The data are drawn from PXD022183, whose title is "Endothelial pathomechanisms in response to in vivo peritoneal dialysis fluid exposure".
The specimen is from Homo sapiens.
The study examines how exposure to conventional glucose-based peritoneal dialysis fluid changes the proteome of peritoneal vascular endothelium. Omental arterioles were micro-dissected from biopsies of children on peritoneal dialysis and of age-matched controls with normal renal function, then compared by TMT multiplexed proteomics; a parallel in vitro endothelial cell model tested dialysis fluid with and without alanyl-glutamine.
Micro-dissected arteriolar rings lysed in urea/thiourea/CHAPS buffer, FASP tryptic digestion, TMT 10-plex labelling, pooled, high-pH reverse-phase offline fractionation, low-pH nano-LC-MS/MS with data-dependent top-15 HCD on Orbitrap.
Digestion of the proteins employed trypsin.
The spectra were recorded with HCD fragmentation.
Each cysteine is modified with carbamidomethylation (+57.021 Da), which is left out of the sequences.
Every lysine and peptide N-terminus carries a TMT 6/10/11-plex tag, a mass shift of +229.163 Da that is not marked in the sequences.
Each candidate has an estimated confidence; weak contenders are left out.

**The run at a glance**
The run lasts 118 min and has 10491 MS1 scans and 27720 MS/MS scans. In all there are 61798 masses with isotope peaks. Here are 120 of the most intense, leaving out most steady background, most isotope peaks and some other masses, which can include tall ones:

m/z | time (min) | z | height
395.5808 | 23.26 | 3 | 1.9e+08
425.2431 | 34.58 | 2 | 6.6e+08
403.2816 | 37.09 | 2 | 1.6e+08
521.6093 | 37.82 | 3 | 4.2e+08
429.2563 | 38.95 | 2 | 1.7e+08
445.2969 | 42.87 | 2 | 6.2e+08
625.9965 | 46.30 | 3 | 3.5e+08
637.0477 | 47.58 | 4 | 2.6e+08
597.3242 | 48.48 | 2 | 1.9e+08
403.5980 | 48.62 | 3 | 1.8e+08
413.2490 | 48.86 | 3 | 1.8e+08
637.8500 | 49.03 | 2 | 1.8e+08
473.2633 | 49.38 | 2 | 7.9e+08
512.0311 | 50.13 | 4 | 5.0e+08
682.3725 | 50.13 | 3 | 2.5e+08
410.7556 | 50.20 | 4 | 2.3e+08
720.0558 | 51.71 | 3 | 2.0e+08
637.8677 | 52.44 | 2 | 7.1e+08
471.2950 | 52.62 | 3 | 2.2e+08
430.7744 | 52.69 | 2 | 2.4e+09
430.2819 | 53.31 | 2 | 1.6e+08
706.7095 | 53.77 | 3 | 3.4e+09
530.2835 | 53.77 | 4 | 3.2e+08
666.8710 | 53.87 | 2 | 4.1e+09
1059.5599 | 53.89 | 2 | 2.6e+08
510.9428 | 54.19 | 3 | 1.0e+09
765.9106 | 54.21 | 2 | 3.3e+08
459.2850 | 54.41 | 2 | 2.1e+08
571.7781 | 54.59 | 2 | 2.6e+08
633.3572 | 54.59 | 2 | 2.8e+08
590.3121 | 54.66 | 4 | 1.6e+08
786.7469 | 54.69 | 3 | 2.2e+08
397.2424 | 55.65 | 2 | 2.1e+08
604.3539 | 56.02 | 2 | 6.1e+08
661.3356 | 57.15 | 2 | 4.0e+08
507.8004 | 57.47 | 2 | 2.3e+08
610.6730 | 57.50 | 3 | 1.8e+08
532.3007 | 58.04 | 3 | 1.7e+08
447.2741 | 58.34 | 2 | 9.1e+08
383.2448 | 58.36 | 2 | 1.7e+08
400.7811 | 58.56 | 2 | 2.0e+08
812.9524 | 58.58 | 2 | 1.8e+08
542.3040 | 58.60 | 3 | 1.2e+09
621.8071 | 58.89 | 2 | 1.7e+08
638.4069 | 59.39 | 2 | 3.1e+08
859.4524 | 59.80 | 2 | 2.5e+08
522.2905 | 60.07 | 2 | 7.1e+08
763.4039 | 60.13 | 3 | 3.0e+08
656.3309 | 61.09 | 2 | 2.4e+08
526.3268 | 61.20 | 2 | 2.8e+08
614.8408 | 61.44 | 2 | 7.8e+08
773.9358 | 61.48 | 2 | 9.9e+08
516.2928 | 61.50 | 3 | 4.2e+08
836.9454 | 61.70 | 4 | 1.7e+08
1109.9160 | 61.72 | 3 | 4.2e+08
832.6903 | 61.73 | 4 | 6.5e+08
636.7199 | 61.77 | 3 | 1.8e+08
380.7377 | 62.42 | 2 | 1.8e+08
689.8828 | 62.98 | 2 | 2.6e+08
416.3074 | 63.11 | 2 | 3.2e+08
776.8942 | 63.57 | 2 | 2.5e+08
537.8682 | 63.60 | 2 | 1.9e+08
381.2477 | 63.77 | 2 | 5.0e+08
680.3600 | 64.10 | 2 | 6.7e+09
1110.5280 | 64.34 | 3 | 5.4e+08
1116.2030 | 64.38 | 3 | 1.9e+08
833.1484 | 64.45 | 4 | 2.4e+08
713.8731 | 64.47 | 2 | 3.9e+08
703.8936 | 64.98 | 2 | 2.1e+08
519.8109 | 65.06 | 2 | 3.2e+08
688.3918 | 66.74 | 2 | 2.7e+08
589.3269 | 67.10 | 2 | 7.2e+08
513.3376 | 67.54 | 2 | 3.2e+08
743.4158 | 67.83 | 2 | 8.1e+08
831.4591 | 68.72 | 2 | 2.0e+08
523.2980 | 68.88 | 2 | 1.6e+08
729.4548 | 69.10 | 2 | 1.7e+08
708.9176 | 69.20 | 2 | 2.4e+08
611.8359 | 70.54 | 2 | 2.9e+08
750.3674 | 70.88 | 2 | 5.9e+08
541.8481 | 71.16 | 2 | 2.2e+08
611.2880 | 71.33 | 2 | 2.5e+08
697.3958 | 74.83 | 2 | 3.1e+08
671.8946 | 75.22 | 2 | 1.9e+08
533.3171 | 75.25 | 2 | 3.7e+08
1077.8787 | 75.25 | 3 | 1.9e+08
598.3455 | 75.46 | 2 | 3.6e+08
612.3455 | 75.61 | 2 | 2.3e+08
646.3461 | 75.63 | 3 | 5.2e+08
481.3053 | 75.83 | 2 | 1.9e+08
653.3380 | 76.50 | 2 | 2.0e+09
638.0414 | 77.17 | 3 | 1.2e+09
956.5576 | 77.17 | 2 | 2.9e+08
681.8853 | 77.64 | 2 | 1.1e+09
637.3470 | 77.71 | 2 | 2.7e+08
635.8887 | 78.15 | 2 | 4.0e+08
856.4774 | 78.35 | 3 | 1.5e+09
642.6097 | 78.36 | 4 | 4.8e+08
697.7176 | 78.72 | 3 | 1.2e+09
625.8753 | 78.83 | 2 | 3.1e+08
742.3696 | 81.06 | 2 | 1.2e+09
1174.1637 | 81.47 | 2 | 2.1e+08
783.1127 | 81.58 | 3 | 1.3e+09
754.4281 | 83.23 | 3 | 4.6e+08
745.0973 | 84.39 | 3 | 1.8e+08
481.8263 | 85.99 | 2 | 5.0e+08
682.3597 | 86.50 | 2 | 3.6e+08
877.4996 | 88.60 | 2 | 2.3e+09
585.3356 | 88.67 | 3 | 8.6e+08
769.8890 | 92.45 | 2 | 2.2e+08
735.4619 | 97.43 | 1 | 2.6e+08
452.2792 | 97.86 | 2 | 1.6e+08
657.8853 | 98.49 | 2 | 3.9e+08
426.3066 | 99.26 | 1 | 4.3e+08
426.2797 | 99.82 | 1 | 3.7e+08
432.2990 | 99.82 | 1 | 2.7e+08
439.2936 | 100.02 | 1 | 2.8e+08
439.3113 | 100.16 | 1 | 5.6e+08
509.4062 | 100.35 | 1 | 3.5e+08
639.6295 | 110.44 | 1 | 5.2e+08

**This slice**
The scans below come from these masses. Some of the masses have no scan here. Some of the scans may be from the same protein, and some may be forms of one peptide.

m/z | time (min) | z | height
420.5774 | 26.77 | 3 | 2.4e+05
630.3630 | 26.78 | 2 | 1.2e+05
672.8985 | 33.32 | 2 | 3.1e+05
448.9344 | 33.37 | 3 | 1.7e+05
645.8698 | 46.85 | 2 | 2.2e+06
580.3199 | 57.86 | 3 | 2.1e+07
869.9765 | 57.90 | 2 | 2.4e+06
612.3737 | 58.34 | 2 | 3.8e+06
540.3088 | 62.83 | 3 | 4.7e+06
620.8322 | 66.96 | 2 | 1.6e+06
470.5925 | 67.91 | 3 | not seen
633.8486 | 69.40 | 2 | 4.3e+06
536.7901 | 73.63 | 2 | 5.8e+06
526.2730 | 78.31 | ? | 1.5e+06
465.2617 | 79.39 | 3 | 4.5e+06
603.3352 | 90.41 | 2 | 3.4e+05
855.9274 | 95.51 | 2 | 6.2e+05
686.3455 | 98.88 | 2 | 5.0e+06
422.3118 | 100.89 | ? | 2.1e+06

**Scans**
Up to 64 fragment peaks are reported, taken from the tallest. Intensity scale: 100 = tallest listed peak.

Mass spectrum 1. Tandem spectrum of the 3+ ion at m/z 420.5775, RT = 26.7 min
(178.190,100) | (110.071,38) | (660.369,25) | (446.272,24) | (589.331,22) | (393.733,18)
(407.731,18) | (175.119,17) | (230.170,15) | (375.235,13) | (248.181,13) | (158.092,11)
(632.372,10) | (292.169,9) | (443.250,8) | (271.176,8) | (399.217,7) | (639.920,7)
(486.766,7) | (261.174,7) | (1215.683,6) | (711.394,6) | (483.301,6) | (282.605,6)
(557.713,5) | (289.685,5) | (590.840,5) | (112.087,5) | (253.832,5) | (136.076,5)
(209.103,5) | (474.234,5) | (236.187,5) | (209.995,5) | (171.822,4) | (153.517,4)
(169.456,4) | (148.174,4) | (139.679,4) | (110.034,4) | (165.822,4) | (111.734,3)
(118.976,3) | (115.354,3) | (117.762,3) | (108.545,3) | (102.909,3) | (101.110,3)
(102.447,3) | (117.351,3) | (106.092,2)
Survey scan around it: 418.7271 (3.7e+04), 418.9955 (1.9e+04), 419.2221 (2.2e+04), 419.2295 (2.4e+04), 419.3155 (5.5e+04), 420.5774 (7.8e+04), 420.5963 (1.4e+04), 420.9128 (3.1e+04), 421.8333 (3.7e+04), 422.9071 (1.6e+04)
Top hit: RYGAHASLR
How sure: very high
Protein: Olfactomedin-like protein 3 (OLFML3, Q9NRN5)
Labelled peaks: immonium H 110.071, immonium R-NH3 112.087, immonium Y 136.076, y(1)-NH3 158.092, y(1) 175.119, int(AH) 209.103, cleaved tag 230.170, y(2)-NH3 271.176, y(5)++ 292.169, y(3) 375.235, b(5)-NH3++ 399.217, b(5)++ 407.731, b(6)++ 443.250, y(4) 446.272, b(7)++ 486.766, b(3)-NH3 589.331, b(4)-NH3 660.369, y(7) 711.394

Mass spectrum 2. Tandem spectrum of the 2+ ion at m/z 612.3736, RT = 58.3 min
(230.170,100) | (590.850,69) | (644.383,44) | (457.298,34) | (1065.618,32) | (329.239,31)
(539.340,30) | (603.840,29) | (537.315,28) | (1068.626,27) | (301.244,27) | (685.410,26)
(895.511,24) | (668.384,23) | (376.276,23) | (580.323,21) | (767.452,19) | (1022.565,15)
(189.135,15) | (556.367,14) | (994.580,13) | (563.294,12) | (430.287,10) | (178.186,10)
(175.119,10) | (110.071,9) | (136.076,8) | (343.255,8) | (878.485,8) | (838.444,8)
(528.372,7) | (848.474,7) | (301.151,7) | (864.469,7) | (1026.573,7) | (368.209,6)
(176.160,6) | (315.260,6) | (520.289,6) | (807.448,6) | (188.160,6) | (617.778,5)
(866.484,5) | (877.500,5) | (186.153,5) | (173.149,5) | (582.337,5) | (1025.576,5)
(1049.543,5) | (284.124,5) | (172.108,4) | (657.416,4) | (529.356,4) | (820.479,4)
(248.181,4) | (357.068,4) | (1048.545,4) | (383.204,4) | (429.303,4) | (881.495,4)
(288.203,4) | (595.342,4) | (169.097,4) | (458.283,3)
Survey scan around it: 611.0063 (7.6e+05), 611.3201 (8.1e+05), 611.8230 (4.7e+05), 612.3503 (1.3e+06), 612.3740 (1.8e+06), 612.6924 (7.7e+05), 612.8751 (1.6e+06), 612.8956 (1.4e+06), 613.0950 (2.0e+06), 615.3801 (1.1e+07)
Top hit: no confident match

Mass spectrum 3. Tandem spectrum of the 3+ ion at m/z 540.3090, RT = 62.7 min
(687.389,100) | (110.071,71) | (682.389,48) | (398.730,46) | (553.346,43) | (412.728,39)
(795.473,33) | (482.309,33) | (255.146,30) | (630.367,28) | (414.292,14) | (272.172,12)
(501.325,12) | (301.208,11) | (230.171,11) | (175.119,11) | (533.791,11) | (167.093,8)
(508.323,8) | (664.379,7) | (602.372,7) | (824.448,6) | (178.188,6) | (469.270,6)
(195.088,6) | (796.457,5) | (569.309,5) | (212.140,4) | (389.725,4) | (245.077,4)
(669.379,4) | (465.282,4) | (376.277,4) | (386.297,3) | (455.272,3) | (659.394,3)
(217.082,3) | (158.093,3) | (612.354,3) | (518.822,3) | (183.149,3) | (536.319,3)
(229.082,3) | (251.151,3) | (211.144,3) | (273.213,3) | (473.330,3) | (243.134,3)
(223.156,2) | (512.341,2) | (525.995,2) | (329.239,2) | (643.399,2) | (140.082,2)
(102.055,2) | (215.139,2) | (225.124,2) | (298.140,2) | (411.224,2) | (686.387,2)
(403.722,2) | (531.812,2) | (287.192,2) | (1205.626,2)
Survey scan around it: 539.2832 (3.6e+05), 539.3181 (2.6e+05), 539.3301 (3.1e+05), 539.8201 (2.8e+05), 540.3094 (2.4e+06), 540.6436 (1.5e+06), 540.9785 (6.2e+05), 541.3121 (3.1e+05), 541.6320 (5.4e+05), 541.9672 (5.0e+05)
Top hit: AISEGHLEAPLPR
How sure: very high
Protein: Trafficking regulator of GLUT4 1 (TRARG1, Q8IXB3)
Labelled peaks: immonium E 102.055, immonium H 110.071, y(1)-NH3 158.093, int(GH-CO) 167.093, y(1) 175.119, int(PL-CO) 183.149, int(GH) 195.088, int(PL) 211.144, int(LE-CO) 215.139, int(SE) 217.082, int(HL-CO) 223.156, int(LE-H2O) 225.124, cleaved tag 230.171, int(LE) 243.134, int(HL) 251.151, y(2)-NH3 255.146, y(2) 272.172, a(1) 273.213, int(EAP) 298.140, b(1) 301.208, a(2) 386.297, y(7)-NH3++ 389.725, b(6)-H2O++ 403.722, int(LEAP) 411.224, b(6)++ 412.728, b(2) 414.292, y(4)-NH3 465.282, b(7)++ 469.270, a(3) 473.330, y(4) 482.309, b(3) 501.325, b(8)++ 533.791, y(5)-NH3 536.319, y(5) 553.346, b(9)++ 569.309, a(4) 602.372, b(4)-H2O 612.354, b(4) 630.367, a(5) 659.394, y(6)-H2O 664.379, b(5)-H2O 669.379, y(6) 682.389, b(5) 687.389, y(7) 795.473, a(6) 796.457, b(6) 824.448, y(11) 1205.626

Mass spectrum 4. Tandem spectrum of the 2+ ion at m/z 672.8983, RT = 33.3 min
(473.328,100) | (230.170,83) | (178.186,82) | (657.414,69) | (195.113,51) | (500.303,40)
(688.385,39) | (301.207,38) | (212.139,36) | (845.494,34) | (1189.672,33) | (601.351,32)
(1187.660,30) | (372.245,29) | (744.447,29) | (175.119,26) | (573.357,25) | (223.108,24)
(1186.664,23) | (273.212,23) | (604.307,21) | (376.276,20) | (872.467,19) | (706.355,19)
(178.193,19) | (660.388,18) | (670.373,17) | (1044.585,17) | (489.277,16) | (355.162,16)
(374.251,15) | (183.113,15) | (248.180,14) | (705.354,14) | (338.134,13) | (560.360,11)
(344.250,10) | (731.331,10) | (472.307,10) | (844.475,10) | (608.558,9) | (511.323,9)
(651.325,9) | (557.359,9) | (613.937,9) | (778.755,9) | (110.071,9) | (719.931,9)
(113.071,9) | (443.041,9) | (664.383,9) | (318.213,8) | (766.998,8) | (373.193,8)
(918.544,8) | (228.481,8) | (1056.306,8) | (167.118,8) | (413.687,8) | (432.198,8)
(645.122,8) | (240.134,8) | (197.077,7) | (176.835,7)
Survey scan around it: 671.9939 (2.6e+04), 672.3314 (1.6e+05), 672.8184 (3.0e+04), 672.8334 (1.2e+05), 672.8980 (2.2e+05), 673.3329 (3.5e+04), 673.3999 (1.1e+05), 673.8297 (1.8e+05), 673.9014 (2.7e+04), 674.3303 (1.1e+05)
Top hit: AAQTSPSPK
How sure: very high
Protein: ATP synthase F(1) complex subunit beta, mitochondrial (ATP5F1B, P06576)
Labelled peaks: cleaved tag 230.170, a(1) 273.212, b(1) 301.207, a(2) 344.250, b(2) 372.245, y(1) 376.276, a(3) 472.307, y(2) 473.328, b(3) 500.303, y(3) 560.360, a(4) 573.357, b(4) 601.351, y(4) 657.414, a(5) 660.388, precursor-NH3++ 664.383, b(5)-H2O 670.373, b(5) 688.385, y(5) 744.447, a(7) 844.475, y(6) 845.494, b(7) 872.467, y(8) 1044.585

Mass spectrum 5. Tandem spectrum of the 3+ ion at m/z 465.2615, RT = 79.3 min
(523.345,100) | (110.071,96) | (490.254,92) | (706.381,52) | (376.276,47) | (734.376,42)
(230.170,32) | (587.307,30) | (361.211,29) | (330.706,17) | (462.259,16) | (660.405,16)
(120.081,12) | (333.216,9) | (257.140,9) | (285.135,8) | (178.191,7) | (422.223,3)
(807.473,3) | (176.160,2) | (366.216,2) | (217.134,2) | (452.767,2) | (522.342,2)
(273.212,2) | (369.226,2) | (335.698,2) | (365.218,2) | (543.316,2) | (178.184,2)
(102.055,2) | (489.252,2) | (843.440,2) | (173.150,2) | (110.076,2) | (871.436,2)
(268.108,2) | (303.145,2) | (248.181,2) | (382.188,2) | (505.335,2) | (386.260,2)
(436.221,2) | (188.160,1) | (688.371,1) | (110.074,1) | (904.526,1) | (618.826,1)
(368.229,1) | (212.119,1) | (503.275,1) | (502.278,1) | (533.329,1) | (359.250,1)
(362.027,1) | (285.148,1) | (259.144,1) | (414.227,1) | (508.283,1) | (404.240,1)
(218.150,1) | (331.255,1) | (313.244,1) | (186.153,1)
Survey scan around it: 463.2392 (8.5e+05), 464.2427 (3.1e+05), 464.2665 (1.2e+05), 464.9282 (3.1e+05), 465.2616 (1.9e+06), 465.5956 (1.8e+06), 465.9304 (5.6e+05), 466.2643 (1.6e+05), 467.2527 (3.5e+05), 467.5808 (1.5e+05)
Top hit: MEPFHFK
How sure: very high
Protein: Plasma protease C1 inhibitor (SERPING1, P05155)
Labelled peaks: immonium E 102.055, immonium H 110.071, immonium F 120.081, cleaved tag 230.170, int(FH-CO) 257.140, int(FH) 285.135, y(3)++ 330.706, a(1) 333.216, y(1)-NH3 359.250, b(1) 361.211, y(1) 376.276, int(PFH) 382.188, y(4)++ 404.240, b(5)++ 436.221, y(5)++ 452.767, a(2) 462.259, b(2) 490.254, y(2)-H2O 505.335, y(6)-H2O++ 508.283, y(2) 523.345, b(3) 587.307, y(3) 660.405, a(4) 706.381, b(4) 734.376, y(4) 807.473, a(5) 843.440, b(5) 871.436, y(5) 904.526

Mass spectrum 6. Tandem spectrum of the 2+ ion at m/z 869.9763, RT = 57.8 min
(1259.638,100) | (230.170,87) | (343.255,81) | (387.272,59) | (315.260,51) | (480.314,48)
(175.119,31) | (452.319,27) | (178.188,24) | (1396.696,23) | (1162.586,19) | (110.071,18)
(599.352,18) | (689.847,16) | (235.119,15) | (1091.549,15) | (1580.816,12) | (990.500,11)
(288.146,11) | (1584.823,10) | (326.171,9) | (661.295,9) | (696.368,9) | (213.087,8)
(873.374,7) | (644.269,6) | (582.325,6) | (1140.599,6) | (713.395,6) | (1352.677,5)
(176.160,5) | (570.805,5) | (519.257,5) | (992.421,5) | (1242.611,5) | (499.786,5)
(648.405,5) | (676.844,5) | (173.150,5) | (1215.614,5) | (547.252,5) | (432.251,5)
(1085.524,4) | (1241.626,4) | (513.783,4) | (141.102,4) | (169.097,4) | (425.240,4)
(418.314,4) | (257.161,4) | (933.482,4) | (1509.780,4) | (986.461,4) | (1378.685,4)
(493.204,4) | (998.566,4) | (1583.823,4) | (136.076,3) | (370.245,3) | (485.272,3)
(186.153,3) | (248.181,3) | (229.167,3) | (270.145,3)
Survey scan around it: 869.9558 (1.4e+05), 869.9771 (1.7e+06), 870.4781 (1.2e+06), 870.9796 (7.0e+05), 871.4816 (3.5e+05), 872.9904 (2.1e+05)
Top hit: IHPATGGYNPDLVR
How sure: very high
Protein: Filamin-B (FLNB, O75369)
Labelled peaks: immonium H 110.071, immonium Y 136.076, int(PA-CO) 141.102, int(PA) 169.097, y(1) 175.119, int(PD) 213.087, cleaved tag 230.170, int(HP) 235.119, y(2)-NH3 257.161, int(PAT) 270.145, a(1) 315.260, int(PDL) 326.171, b(1) 343.255, y(3)-NH3 370.245, y(3) 387.272, int(PDLV) 425.240, b(7)++ 432.251, a(2) 452.319, b(2) 480.314, y(4)-NH3 485.272, b(8)++ 513.783, int(PATGGY) 547.252, b(9)++ 570.805, y(5)-NH3 582.325, y(5) 599.352, b(4) 648.405, b(11)++ 676.844, y(13)-H2O++ 689.847, y(6)-NH3 696.368, y(6) 713.395, y(8) 933.482, y(9) 990.500, y(10) 1091.549, b(9) 1140.599, y(11) 1162.586, y(12)-H2O 1241.626, y(12)-NH3 1242.611, y(12) 1259.638, b(11) 1352.677, y(13)-H2O 1378.685, y(13) 1396.696

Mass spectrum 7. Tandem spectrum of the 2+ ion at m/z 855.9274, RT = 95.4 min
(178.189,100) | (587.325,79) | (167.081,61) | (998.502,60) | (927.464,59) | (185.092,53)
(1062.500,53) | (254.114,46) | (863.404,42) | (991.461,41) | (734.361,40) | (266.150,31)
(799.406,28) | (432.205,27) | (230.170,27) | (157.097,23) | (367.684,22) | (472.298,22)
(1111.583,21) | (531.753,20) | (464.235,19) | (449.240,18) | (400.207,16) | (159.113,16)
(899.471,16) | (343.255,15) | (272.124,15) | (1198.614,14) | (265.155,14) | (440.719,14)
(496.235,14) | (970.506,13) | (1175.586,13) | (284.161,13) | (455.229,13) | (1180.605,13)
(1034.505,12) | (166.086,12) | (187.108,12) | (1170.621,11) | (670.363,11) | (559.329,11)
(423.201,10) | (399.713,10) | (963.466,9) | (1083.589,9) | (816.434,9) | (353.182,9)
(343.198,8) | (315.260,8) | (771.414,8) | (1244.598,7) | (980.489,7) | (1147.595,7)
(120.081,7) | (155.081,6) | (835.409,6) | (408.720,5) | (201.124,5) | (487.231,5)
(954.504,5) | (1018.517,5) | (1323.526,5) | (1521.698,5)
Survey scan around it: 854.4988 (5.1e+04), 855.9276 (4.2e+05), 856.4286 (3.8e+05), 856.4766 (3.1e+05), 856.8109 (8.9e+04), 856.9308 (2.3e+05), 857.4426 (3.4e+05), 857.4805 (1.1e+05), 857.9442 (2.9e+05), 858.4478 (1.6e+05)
Top hit: LEDM[+15.9949]EQALSPSVF
How sure: very high
Protein: Plasma protease C1 inhibitor (SERPING1, P05155)
Labelled peaks: immonium F 120.081, y(1) 166.086, cleaved tag 230.170, int(SPS-H2O) 254.114, y(2) 265.155, int(PSV-H2O) 266.150, int(SPS) 272.124, int(PSV) 284.161, a(1) 315.260, b(1) 343.255, y(4) 449.240, b(2) 472.298, a(3) 559.329, b(3) 587.325, b(4)-CH4SO 670.363, b(4) 734.361, b(5)-CH4SO 799.406, a(5) 835.409, b(5) 863.404, b(6)-CH4SO 927.464, a(6) 963.466, b(6) 991.461, b(7)-CH4SO 998.502, a(7) 1034.505, b(7) 1062.500, b(8)-CH4SO 1111.583, a(8) 1147.595, b(8) 1175.586, b(9)-CH4SO 1198.614, b(9)-H2O 1244.598

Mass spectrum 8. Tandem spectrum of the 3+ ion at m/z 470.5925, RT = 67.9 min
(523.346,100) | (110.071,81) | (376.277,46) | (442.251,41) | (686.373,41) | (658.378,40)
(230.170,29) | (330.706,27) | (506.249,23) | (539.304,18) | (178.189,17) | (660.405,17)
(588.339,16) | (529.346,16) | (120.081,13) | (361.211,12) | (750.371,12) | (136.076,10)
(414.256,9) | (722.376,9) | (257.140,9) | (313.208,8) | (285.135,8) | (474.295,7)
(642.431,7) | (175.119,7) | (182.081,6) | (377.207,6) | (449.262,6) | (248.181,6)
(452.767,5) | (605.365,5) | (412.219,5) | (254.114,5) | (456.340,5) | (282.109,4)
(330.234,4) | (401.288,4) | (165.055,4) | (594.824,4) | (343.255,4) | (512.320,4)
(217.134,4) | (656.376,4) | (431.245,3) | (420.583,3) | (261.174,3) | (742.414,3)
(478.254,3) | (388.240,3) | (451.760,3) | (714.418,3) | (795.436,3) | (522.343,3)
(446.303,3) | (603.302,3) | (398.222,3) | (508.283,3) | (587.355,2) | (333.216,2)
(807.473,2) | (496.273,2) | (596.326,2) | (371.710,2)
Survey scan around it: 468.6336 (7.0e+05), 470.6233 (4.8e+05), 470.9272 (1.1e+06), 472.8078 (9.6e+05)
Compared with scan 5, the neutral mass is about 15.99 Da heavier. Shared peaks include scan 5's y(1), y(2), y(3), y(3)++, y(4) and y(5)++. Shifted by that mass: that scan's b(1) to 377.207, b(2) to 506.249, b(3) to 603.302, b(4) to 750.371.
Top hit: M[+15.9949]EPFHFK
How sure: very high
Protein: Plasma protease C1 inhibitor (SERPING1, P05155)
Labelled peaks: immonium H 110.071, immonium F 120.081, cleaved tag 230.170, int(FH-CO) 257.140, int(FH) 285.135, y(3)++ 330.706, y(1) 376.277, b(1) 377.207, b(2)-CH4SO 442.251, precursor-CH4SO+++ 449.262, y(5)++ 452.767, a(2) 478.254, b(2) 506.249, y(6)-H2O++ 508.283, y(2) 523.346, b(3)-CH4SO 539.304, b(3) 603.302, y(3) 660.405, b(4)-CH4SO 686.373, a(4) 722.376, b(4) 750.371, y(4) 807.473

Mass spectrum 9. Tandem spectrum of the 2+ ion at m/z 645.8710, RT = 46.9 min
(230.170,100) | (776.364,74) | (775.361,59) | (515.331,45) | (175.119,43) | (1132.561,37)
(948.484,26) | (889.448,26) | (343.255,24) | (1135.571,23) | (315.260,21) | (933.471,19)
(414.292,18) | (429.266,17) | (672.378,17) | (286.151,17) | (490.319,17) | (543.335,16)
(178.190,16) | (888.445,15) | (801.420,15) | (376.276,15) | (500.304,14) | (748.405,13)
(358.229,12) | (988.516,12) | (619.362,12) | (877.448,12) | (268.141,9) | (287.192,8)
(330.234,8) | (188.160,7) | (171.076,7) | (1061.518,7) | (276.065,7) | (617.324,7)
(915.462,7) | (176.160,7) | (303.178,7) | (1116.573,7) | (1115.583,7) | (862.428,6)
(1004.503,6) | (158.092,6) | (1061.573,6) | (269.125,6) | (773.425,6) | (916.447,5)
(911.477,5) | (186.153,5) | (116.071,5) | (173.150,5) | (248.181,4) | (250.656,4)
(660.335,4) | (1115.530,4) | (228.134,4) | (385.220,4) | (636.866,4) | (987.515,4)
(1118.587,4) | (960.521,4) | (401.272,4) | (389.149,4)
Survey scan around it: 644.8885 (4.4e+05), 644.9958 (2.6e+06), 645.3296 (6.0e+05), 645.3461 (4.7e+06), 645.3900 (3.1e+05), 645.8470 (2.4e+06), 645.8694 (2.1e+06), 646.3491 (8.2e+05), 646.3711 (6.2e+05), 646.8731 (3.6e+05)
Top hit: LAEEENK
How sure: very high
Protein: Peptidyl-prolyl cis-trans isomerase FKBP4 (FKBP4, Q02790)
Labelled peaks: cleaved tag 230.170, a(1) 315.260, b(1) 343.255, y(1) 376.276, b(2) 414.292, y(2) 490.319, b(3) 543.335, y(3) 619.362, precursor-H2O++ 636.866, b(4) 672.378, y(4) 748.405, a(5) 773.425, b(5) 801.420, y(5) 877.448, b(6) 915.462, y(6) 948.484
Looks chimeric with: GAAACDLVQR (2+), giving y(1) 175.119, y(2) 303.178, b(2) 358.229, b(3) 429.266, b(4) 500.304, y(4) 515.331, b(5) 660.335, b(6) 775.361, b(7) 888.445, b(8) 987.515

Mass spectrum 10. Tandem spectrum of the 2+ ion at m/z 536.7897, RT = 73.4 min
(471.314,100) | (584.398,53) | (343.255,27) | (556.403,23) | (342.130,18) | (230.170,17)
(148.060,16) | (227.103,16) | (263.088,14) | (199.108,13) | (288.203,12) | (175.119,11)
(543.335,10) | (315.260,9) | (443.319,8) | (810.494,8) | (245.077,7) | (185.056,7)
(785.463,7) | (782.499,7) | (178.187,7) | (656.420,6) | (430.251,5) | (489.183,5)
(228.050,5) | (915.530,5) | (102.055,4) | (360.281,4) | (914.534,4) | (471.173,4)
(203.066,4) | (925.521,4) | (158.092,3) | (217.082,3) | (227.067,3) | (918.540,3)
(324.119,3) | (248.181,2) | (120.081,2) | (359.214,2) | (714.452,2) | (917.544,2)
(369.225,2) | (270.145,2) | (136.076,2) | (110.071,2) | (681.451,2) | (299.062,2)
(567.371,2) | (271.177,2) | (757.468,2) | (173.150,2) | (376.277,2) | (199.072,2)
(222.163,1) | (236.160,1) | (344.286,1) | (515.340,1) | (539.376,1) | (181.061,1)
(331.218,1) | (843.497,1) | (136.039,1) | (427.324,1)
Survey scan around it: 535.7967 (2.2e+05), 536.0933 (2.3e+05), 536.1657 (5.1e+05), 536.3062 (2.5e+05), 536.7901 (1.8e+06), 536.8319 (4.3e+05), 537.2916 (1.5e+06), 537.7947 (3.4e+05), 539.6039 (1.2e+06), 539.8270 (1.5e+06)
Top hit: IQLPEDE
How sure: very high
Protein: NADH dehydrogenase [ubiquinone] 1 beta subcomplex subunit 11, mitochondrial (NDUFB11, Q9NX14)
Labelled peaks: immonium E 102.055, y(1) 148.060, int(PE-CO) 199.108, int(PE) 227.103, cleaved tag 230.170, y(2)-H2O 245.077, y(2) 263.088, a(1) 315.260, int(PED-H2O) 324.119, int(PED) 342.130, b(1) 343.255, a(2) 443.319, y(4)-H2O 471.173, b(2) 471.314, y(4) 489.183, a(3) 556.403, b(3)-NH3 567.371, b(3) 584.398, b(4) 681.451, a(5) 782.499, b(5) 810.494, b(6) 925.521

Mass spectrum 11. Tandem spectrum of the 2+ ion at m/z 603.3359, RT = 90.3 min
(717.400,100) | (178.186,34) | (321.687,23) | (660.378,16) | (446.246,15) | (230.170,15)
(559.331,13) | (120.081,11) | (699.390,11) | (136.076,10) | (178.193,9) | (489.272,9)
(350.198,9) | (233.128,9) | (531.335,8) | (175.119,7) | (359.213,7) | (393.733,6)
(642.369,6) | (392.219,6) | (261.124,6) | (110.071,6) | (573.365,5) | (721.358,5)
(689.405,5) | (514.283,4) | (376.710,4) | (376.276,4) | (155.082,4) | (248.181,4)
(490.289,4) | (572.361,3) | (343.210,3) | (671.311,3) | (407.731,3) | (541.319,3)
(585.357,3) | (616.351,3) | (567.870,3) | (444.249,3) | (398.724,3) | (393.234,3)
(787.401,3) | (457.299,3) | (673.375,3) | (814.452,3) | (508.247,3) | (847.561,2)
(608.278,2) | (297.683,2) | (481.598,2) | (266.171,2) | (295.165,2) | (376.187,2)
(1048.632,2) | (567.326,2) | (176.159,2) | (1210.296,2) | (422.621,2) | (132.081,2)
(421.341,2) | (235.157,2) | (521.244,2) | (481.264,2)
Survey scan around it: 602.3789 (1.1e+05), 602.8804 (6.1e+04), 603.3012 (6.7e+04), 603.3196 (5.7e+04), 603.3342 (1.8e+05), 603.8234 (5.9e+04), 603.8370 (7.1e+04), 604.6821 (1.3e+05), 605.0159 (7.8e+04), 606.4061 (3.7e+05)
Top hit: ESLTGPPYL
How sure: very high
Protein: N-alpha-acetyltransferase 38, NatC auxiliary subunit (NAA38, Q9BRA0)
Labelled peaks: immonium Y 136.076, int(GP) 155.082, cleaved tag 230.170, int(PY-CO) 233.128, int(PY) 261.124, y(2) 295.165, b(1) 359.213, y(3) 392.219, b(2) 446.246, y(4) 489.272, a(3) 531.335, b(3)-H2O 541.319, b(3) 559.331, b(4)-H2O 642.369, b(4) 660.378, a(5) 689.405, b(5)-H2O 699.390, b(5) 717.400, b(6) 814.452

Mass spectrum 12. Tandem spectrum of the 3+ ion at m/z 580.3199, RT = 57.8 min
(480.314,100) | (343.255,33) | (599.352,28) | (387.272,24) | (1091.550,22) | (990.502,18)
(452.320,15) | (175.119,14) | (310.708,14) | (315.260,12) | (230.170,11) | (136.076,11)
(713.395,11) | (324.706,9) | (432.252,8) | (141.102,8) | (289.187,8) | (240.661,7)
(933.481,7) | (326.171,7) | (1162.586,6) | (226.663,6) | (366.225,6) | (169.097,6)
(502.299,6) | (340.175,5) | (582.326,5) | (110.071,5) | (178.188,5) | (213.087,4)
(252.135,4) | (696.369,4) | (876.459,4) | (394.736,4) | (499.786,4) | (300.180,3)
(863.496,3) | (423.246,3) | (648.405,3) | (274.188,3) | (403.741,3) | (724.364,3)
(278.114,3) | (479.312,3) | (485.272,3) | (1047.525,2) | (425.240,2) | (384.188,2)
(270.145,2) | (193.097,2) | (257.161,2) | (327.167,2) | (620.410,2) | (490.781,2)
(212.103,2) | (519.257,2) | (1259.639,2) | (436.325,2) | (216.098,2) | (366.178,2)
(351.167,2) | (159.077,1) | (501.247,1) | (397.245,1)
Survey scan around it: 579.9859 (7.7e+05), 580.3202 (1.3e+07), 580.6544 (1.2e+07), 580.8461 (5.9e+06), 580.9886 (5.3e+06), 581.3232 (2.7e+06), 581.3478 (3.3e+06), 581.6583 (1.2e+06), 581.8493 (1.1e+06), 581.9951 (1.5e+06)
Same neutral mass as scan 6, at another charge and at about the same time. The peaks in common include that scan's y(3), y(5), y(6), y(8), y(9), y(10), y(11) and y(12).
Top hit: IHPATGGYNPDLVR
How sure: very high
Protein: Filamin-B (FLNB, O75369)
Labelled peaks: immonium H 110.071, immonium Y 136.076, int(PA-CO) 141.102, int(TG) 159.077, int(PA) 169.097, y(1) 175.119, int(NP) 212.103, int(PD) 213.087, int(TGG) 216.098, cleaved tag 230.170, b(2)++ 240.661, int(PAT-H2O) 252.135, y(2)-NH3 257.161, int(PAT) 270.145, y(2) 274.188, int(YN) 278.114, b(3)++ 289.187, y(5)++ 300.180, a(1) 315.260, b(4)++ 324.706, int(PDL) 326.171, int(PATG) 327.167, b(1) 343.255, b(5)-H2O++ 366.225, int(PATGG) 384.188, y(3) 387.272, b(6)-H2O++ 394.736, b(6)++ 403.741, b(7)-H2O++ 423.246, int(PDLV) 425.240, b(7)++ 432.252, a(2) 452.320, b(2) 480.314, y(4)-NH3 485.272, y(4) 502.299, y(5)-NH3 582.326, y(5) 599.352, a(4) 620.410, b(4) 648.405, y(6)-NH3 696.369, y(6) 713.395, b(7) 863.496, y(7) 876.459, y(8) 933.481, y(9) 990.502, y(10) 1091.550, y(11) 1162.586, y(12) 1259.639

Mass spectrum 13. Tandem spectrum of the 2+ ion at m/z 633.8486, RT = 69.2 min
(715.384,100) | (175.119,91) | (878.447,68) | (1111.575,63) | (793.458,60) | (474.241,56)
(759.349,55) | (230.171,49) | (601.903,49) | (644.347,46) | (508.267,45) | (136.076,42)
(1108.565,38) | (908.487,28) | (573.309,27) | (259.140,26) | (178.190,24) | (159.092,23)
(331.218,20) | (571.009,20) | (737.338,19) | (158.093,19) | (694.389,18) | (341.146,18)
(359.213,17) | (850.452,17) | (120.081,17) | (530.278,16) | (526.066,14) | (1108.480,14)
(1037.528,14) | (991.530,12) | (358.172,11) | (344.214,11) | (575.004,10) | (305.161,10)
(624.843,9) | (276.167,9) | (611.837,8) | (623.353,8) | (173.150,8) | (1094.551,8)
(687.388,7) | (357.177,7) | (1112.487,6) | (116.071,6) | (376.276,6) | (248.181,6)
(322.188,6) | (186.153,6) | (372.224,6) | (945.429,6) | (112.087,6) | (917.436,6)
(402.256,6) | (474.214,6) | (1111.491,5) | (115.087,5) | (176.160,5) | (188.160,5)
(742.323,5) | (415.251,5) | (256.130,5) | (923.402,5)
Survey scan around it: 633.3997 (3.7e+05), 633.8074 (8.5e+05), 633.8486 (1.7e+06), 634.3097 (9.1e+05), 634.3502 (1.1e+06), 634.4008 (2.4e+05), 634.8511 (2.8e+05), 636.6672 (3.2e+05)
Top hit: EDVAAYITR
How sure: very high
Protein: Alanine aminotransferase 2 (GPT2, Q8TD30)
Labelled peaks: immonium R-NH3 112.087, immonium Y 136.076, y(1)-NH3 158.093, y(1) 175.119, cleaved tag 230.171, y(2)-NH3 259.140, y(2) 276.167, a(1) 331.218, int(DVAA) 357.177, b(1) 359.213, y(3)-NH3 372.224, b(2) 474.241, b(3) 573.309, y(5) 623.353, precursor-H2O++ 624.843, b(4) 644.347, a(5) 687.388, y(6) 694.389, b(5) 715.384, y(7) 793.458, a(6) 850.452, b(6) 878.447, y(8) 908.487, b(7) 991.530
Looks chimeric with: NADNDWFR (2+), giving y(2) 322.188, b(2) 415.251, y(3) 508.267, b(3) 530.278, y(5) 737.338, b(5) 759.349, y(7) 923.402, b(6) 945.429

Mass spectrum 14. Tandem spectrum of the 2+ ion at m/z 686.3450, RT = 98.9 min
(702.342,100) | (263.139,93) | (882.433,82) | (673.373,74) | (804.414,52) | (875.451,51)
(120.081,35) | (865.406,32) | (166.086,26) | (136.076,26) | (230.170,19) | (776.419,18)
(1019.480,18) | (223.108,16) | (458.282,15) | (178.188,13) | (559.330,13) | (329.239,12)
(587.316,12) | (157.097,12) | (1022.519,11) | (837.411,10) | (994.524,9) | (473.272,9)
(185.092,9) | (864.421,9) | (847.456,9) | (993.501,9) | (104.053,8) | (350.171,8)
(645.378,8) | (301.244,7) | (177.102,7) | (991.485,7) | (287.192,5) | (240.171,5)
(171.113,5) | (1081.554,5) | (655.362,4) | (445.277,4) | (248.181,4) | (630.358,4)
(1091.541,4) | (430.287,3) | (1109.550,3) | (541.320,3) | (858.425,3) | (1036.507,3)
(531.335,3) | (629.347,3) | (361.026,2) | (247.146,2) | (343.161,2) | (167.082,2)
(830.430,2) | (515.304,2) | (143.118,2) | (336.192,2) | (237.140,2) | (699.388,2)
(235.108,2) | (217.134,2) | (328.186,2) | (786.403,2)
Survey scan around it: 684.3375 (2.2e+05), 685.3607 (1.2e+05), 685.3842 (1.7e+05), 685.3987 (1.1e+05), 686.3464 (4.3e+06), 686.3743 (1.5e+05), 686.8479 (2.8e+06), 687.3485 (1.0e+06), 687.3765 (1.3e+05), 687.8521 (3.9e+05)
Top hit: VETNMAFSPF
How sure: very high
Protein: Plasma protease C1 inhibitor (SERPING1, P05155)
Labelled peaks: immonium M 104.053, immonium F 120.081, int(SP-CO) 157.097, y(1) 166.086, int(SP-H2O) 167.082, int(SP) 185.092, cleaved tag 230.170, int(FS) 235.108, y(2) 263.139, a(1) 301.244, b(1) 329.239, y(3) 350.171, a(2) 430.287, b(2) 458.282, a(3) 531.335, b(3)-H2O 541.320, b(3) 559.330, a(4) 645.378, b(4)-H2O 655.362, b(4) 673.373, a(5) 776.419, b(5)-H2O 786.403, b(5) 804.414, a(6) 847.456, b(6)-NH3 858.425, b(6) 875.451, a(7) 994.524, b(7) 1022.519, a(8) 1081.554, b(8)-H2O 1091.541, b(8) 1109.550

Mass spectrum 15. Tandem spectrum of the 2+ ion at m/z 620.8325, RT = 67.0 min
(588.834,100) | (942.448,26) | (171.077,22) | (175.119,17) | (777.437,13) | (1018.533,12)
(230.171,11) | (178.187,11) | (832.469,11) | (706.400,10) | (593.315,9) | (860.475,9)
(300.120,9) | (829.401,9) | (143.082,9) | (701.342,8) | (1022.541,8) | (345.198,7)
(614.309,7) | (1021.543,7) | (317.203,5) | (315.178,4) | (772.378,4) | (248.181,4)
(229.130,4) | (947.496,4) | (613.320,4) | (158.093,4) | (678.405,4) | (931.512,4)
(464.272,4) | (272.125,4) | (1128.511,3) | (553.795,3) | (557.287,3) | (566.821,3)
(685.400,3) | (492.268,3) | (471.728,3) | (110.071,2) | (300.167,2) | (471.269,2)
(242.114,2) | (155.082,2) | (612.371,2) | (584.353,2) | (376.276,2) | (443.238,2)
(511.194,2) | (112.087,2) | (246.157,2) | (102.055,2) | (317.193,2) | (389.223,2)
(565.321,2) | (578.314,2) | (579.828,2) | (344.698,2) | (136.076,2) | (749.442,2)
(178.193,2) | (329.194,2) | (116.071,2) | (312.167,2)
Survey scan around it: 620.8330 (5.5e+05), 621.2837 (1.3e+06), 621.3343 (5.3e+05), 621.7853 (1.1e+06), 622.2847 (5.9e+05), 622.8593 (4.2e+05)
Top hit: DFTLAM[+15.9949]AAR
How sure: very high
Protein: Olfactomedin-like protein 3 (OLFML3, Q9NRN5)
Labelled peaks: immonium R-NH3 112.087, y(1)-NH3 158.093, y(1) 175.119, y(2)-NH3 229.130, cleaved tag 230.171, y(2) 246.157, y(3)-NH3 300.167, y(3) 317.193, a(1) 317.203, b(1) 345.198, a(2) 464.272, y(5)-CH4SO 471.269, b(2) 492.268, a(3) 565.321, y(6)-CH4SO 584.353, precursor-CH4SO++ 588.834, b(3) 593.315, a(4) 678.405, y(7)-CH4SO 685.400, b(4) 706.400, a(5) 749.442, b(5) 777.437, y(8)-CH4SO 832.469, b(6)-CH4SO 860.475, b(7)-CH4SO 931.512

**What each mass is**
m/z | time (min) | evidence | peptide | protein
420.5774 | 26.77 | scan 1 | RYGAHASLR | OLFML3
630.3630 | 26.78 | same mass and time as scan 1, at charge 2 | RYGAHASLR | OLFML3
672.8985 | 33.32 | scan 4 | AAQTSPSPK | ATP5F1B
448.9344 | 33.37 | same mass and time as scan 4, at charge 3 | AAQTSPSPK | ATP5F1B
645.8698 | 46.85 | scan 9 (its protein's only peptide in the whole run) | LAEEENK | FKBP4 (rests on one peptide)
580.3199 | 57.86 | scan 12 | IHPATGGYNPDLVR | FLNB
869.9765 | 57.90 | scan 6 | IHPATGGYNPDLVR | FLNB
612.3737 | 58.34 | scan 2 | unknown | -
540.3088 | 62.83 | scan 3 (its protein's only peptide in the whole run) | AISEGHLEAPLPR | TRARG1 (rests on one peptide)
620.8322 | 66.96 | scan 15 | DFTLAM[+15.9949]AAR | OLFML3
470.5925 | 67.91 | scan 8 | M[+15.9949]EPFHFK | SERPING1
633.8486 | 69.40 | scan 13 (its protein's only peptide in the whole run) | EDVAAYITR | GPT2 (rests on one peptide)
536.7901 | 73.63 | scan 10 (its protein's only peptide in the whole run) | IQLPEDE | NDUFB11 (rests on one peptide)
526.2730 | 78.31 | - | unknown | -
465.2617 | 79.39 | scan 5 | MEPFHFK | SERPING1
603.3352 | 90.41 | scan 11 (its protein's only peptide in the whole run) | ESLTGPPYL | NAA38 (rests on one peptide)
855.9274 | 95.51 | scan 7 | LEDM[+15.9949]EQALSPSVF | SERPING1
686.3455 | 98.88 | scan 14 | VETNMAFSPF | SERPING1
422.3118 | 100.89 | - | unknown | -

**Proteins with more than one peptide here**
- Scans 1 and 15: 2 peptides of Olfactomedin-like protein 3 (OLFML3, Q9NRN5). These scans cover residues 188-196 and 368-376 of its 406 residues.
- Scans 5, 7, 8 and 14: 3 peptides of Plasma protease C1 inhibitor (SERPING1, P05155). These scans cover residues 163-172, 310-316 and 367-379 of its 500 residues.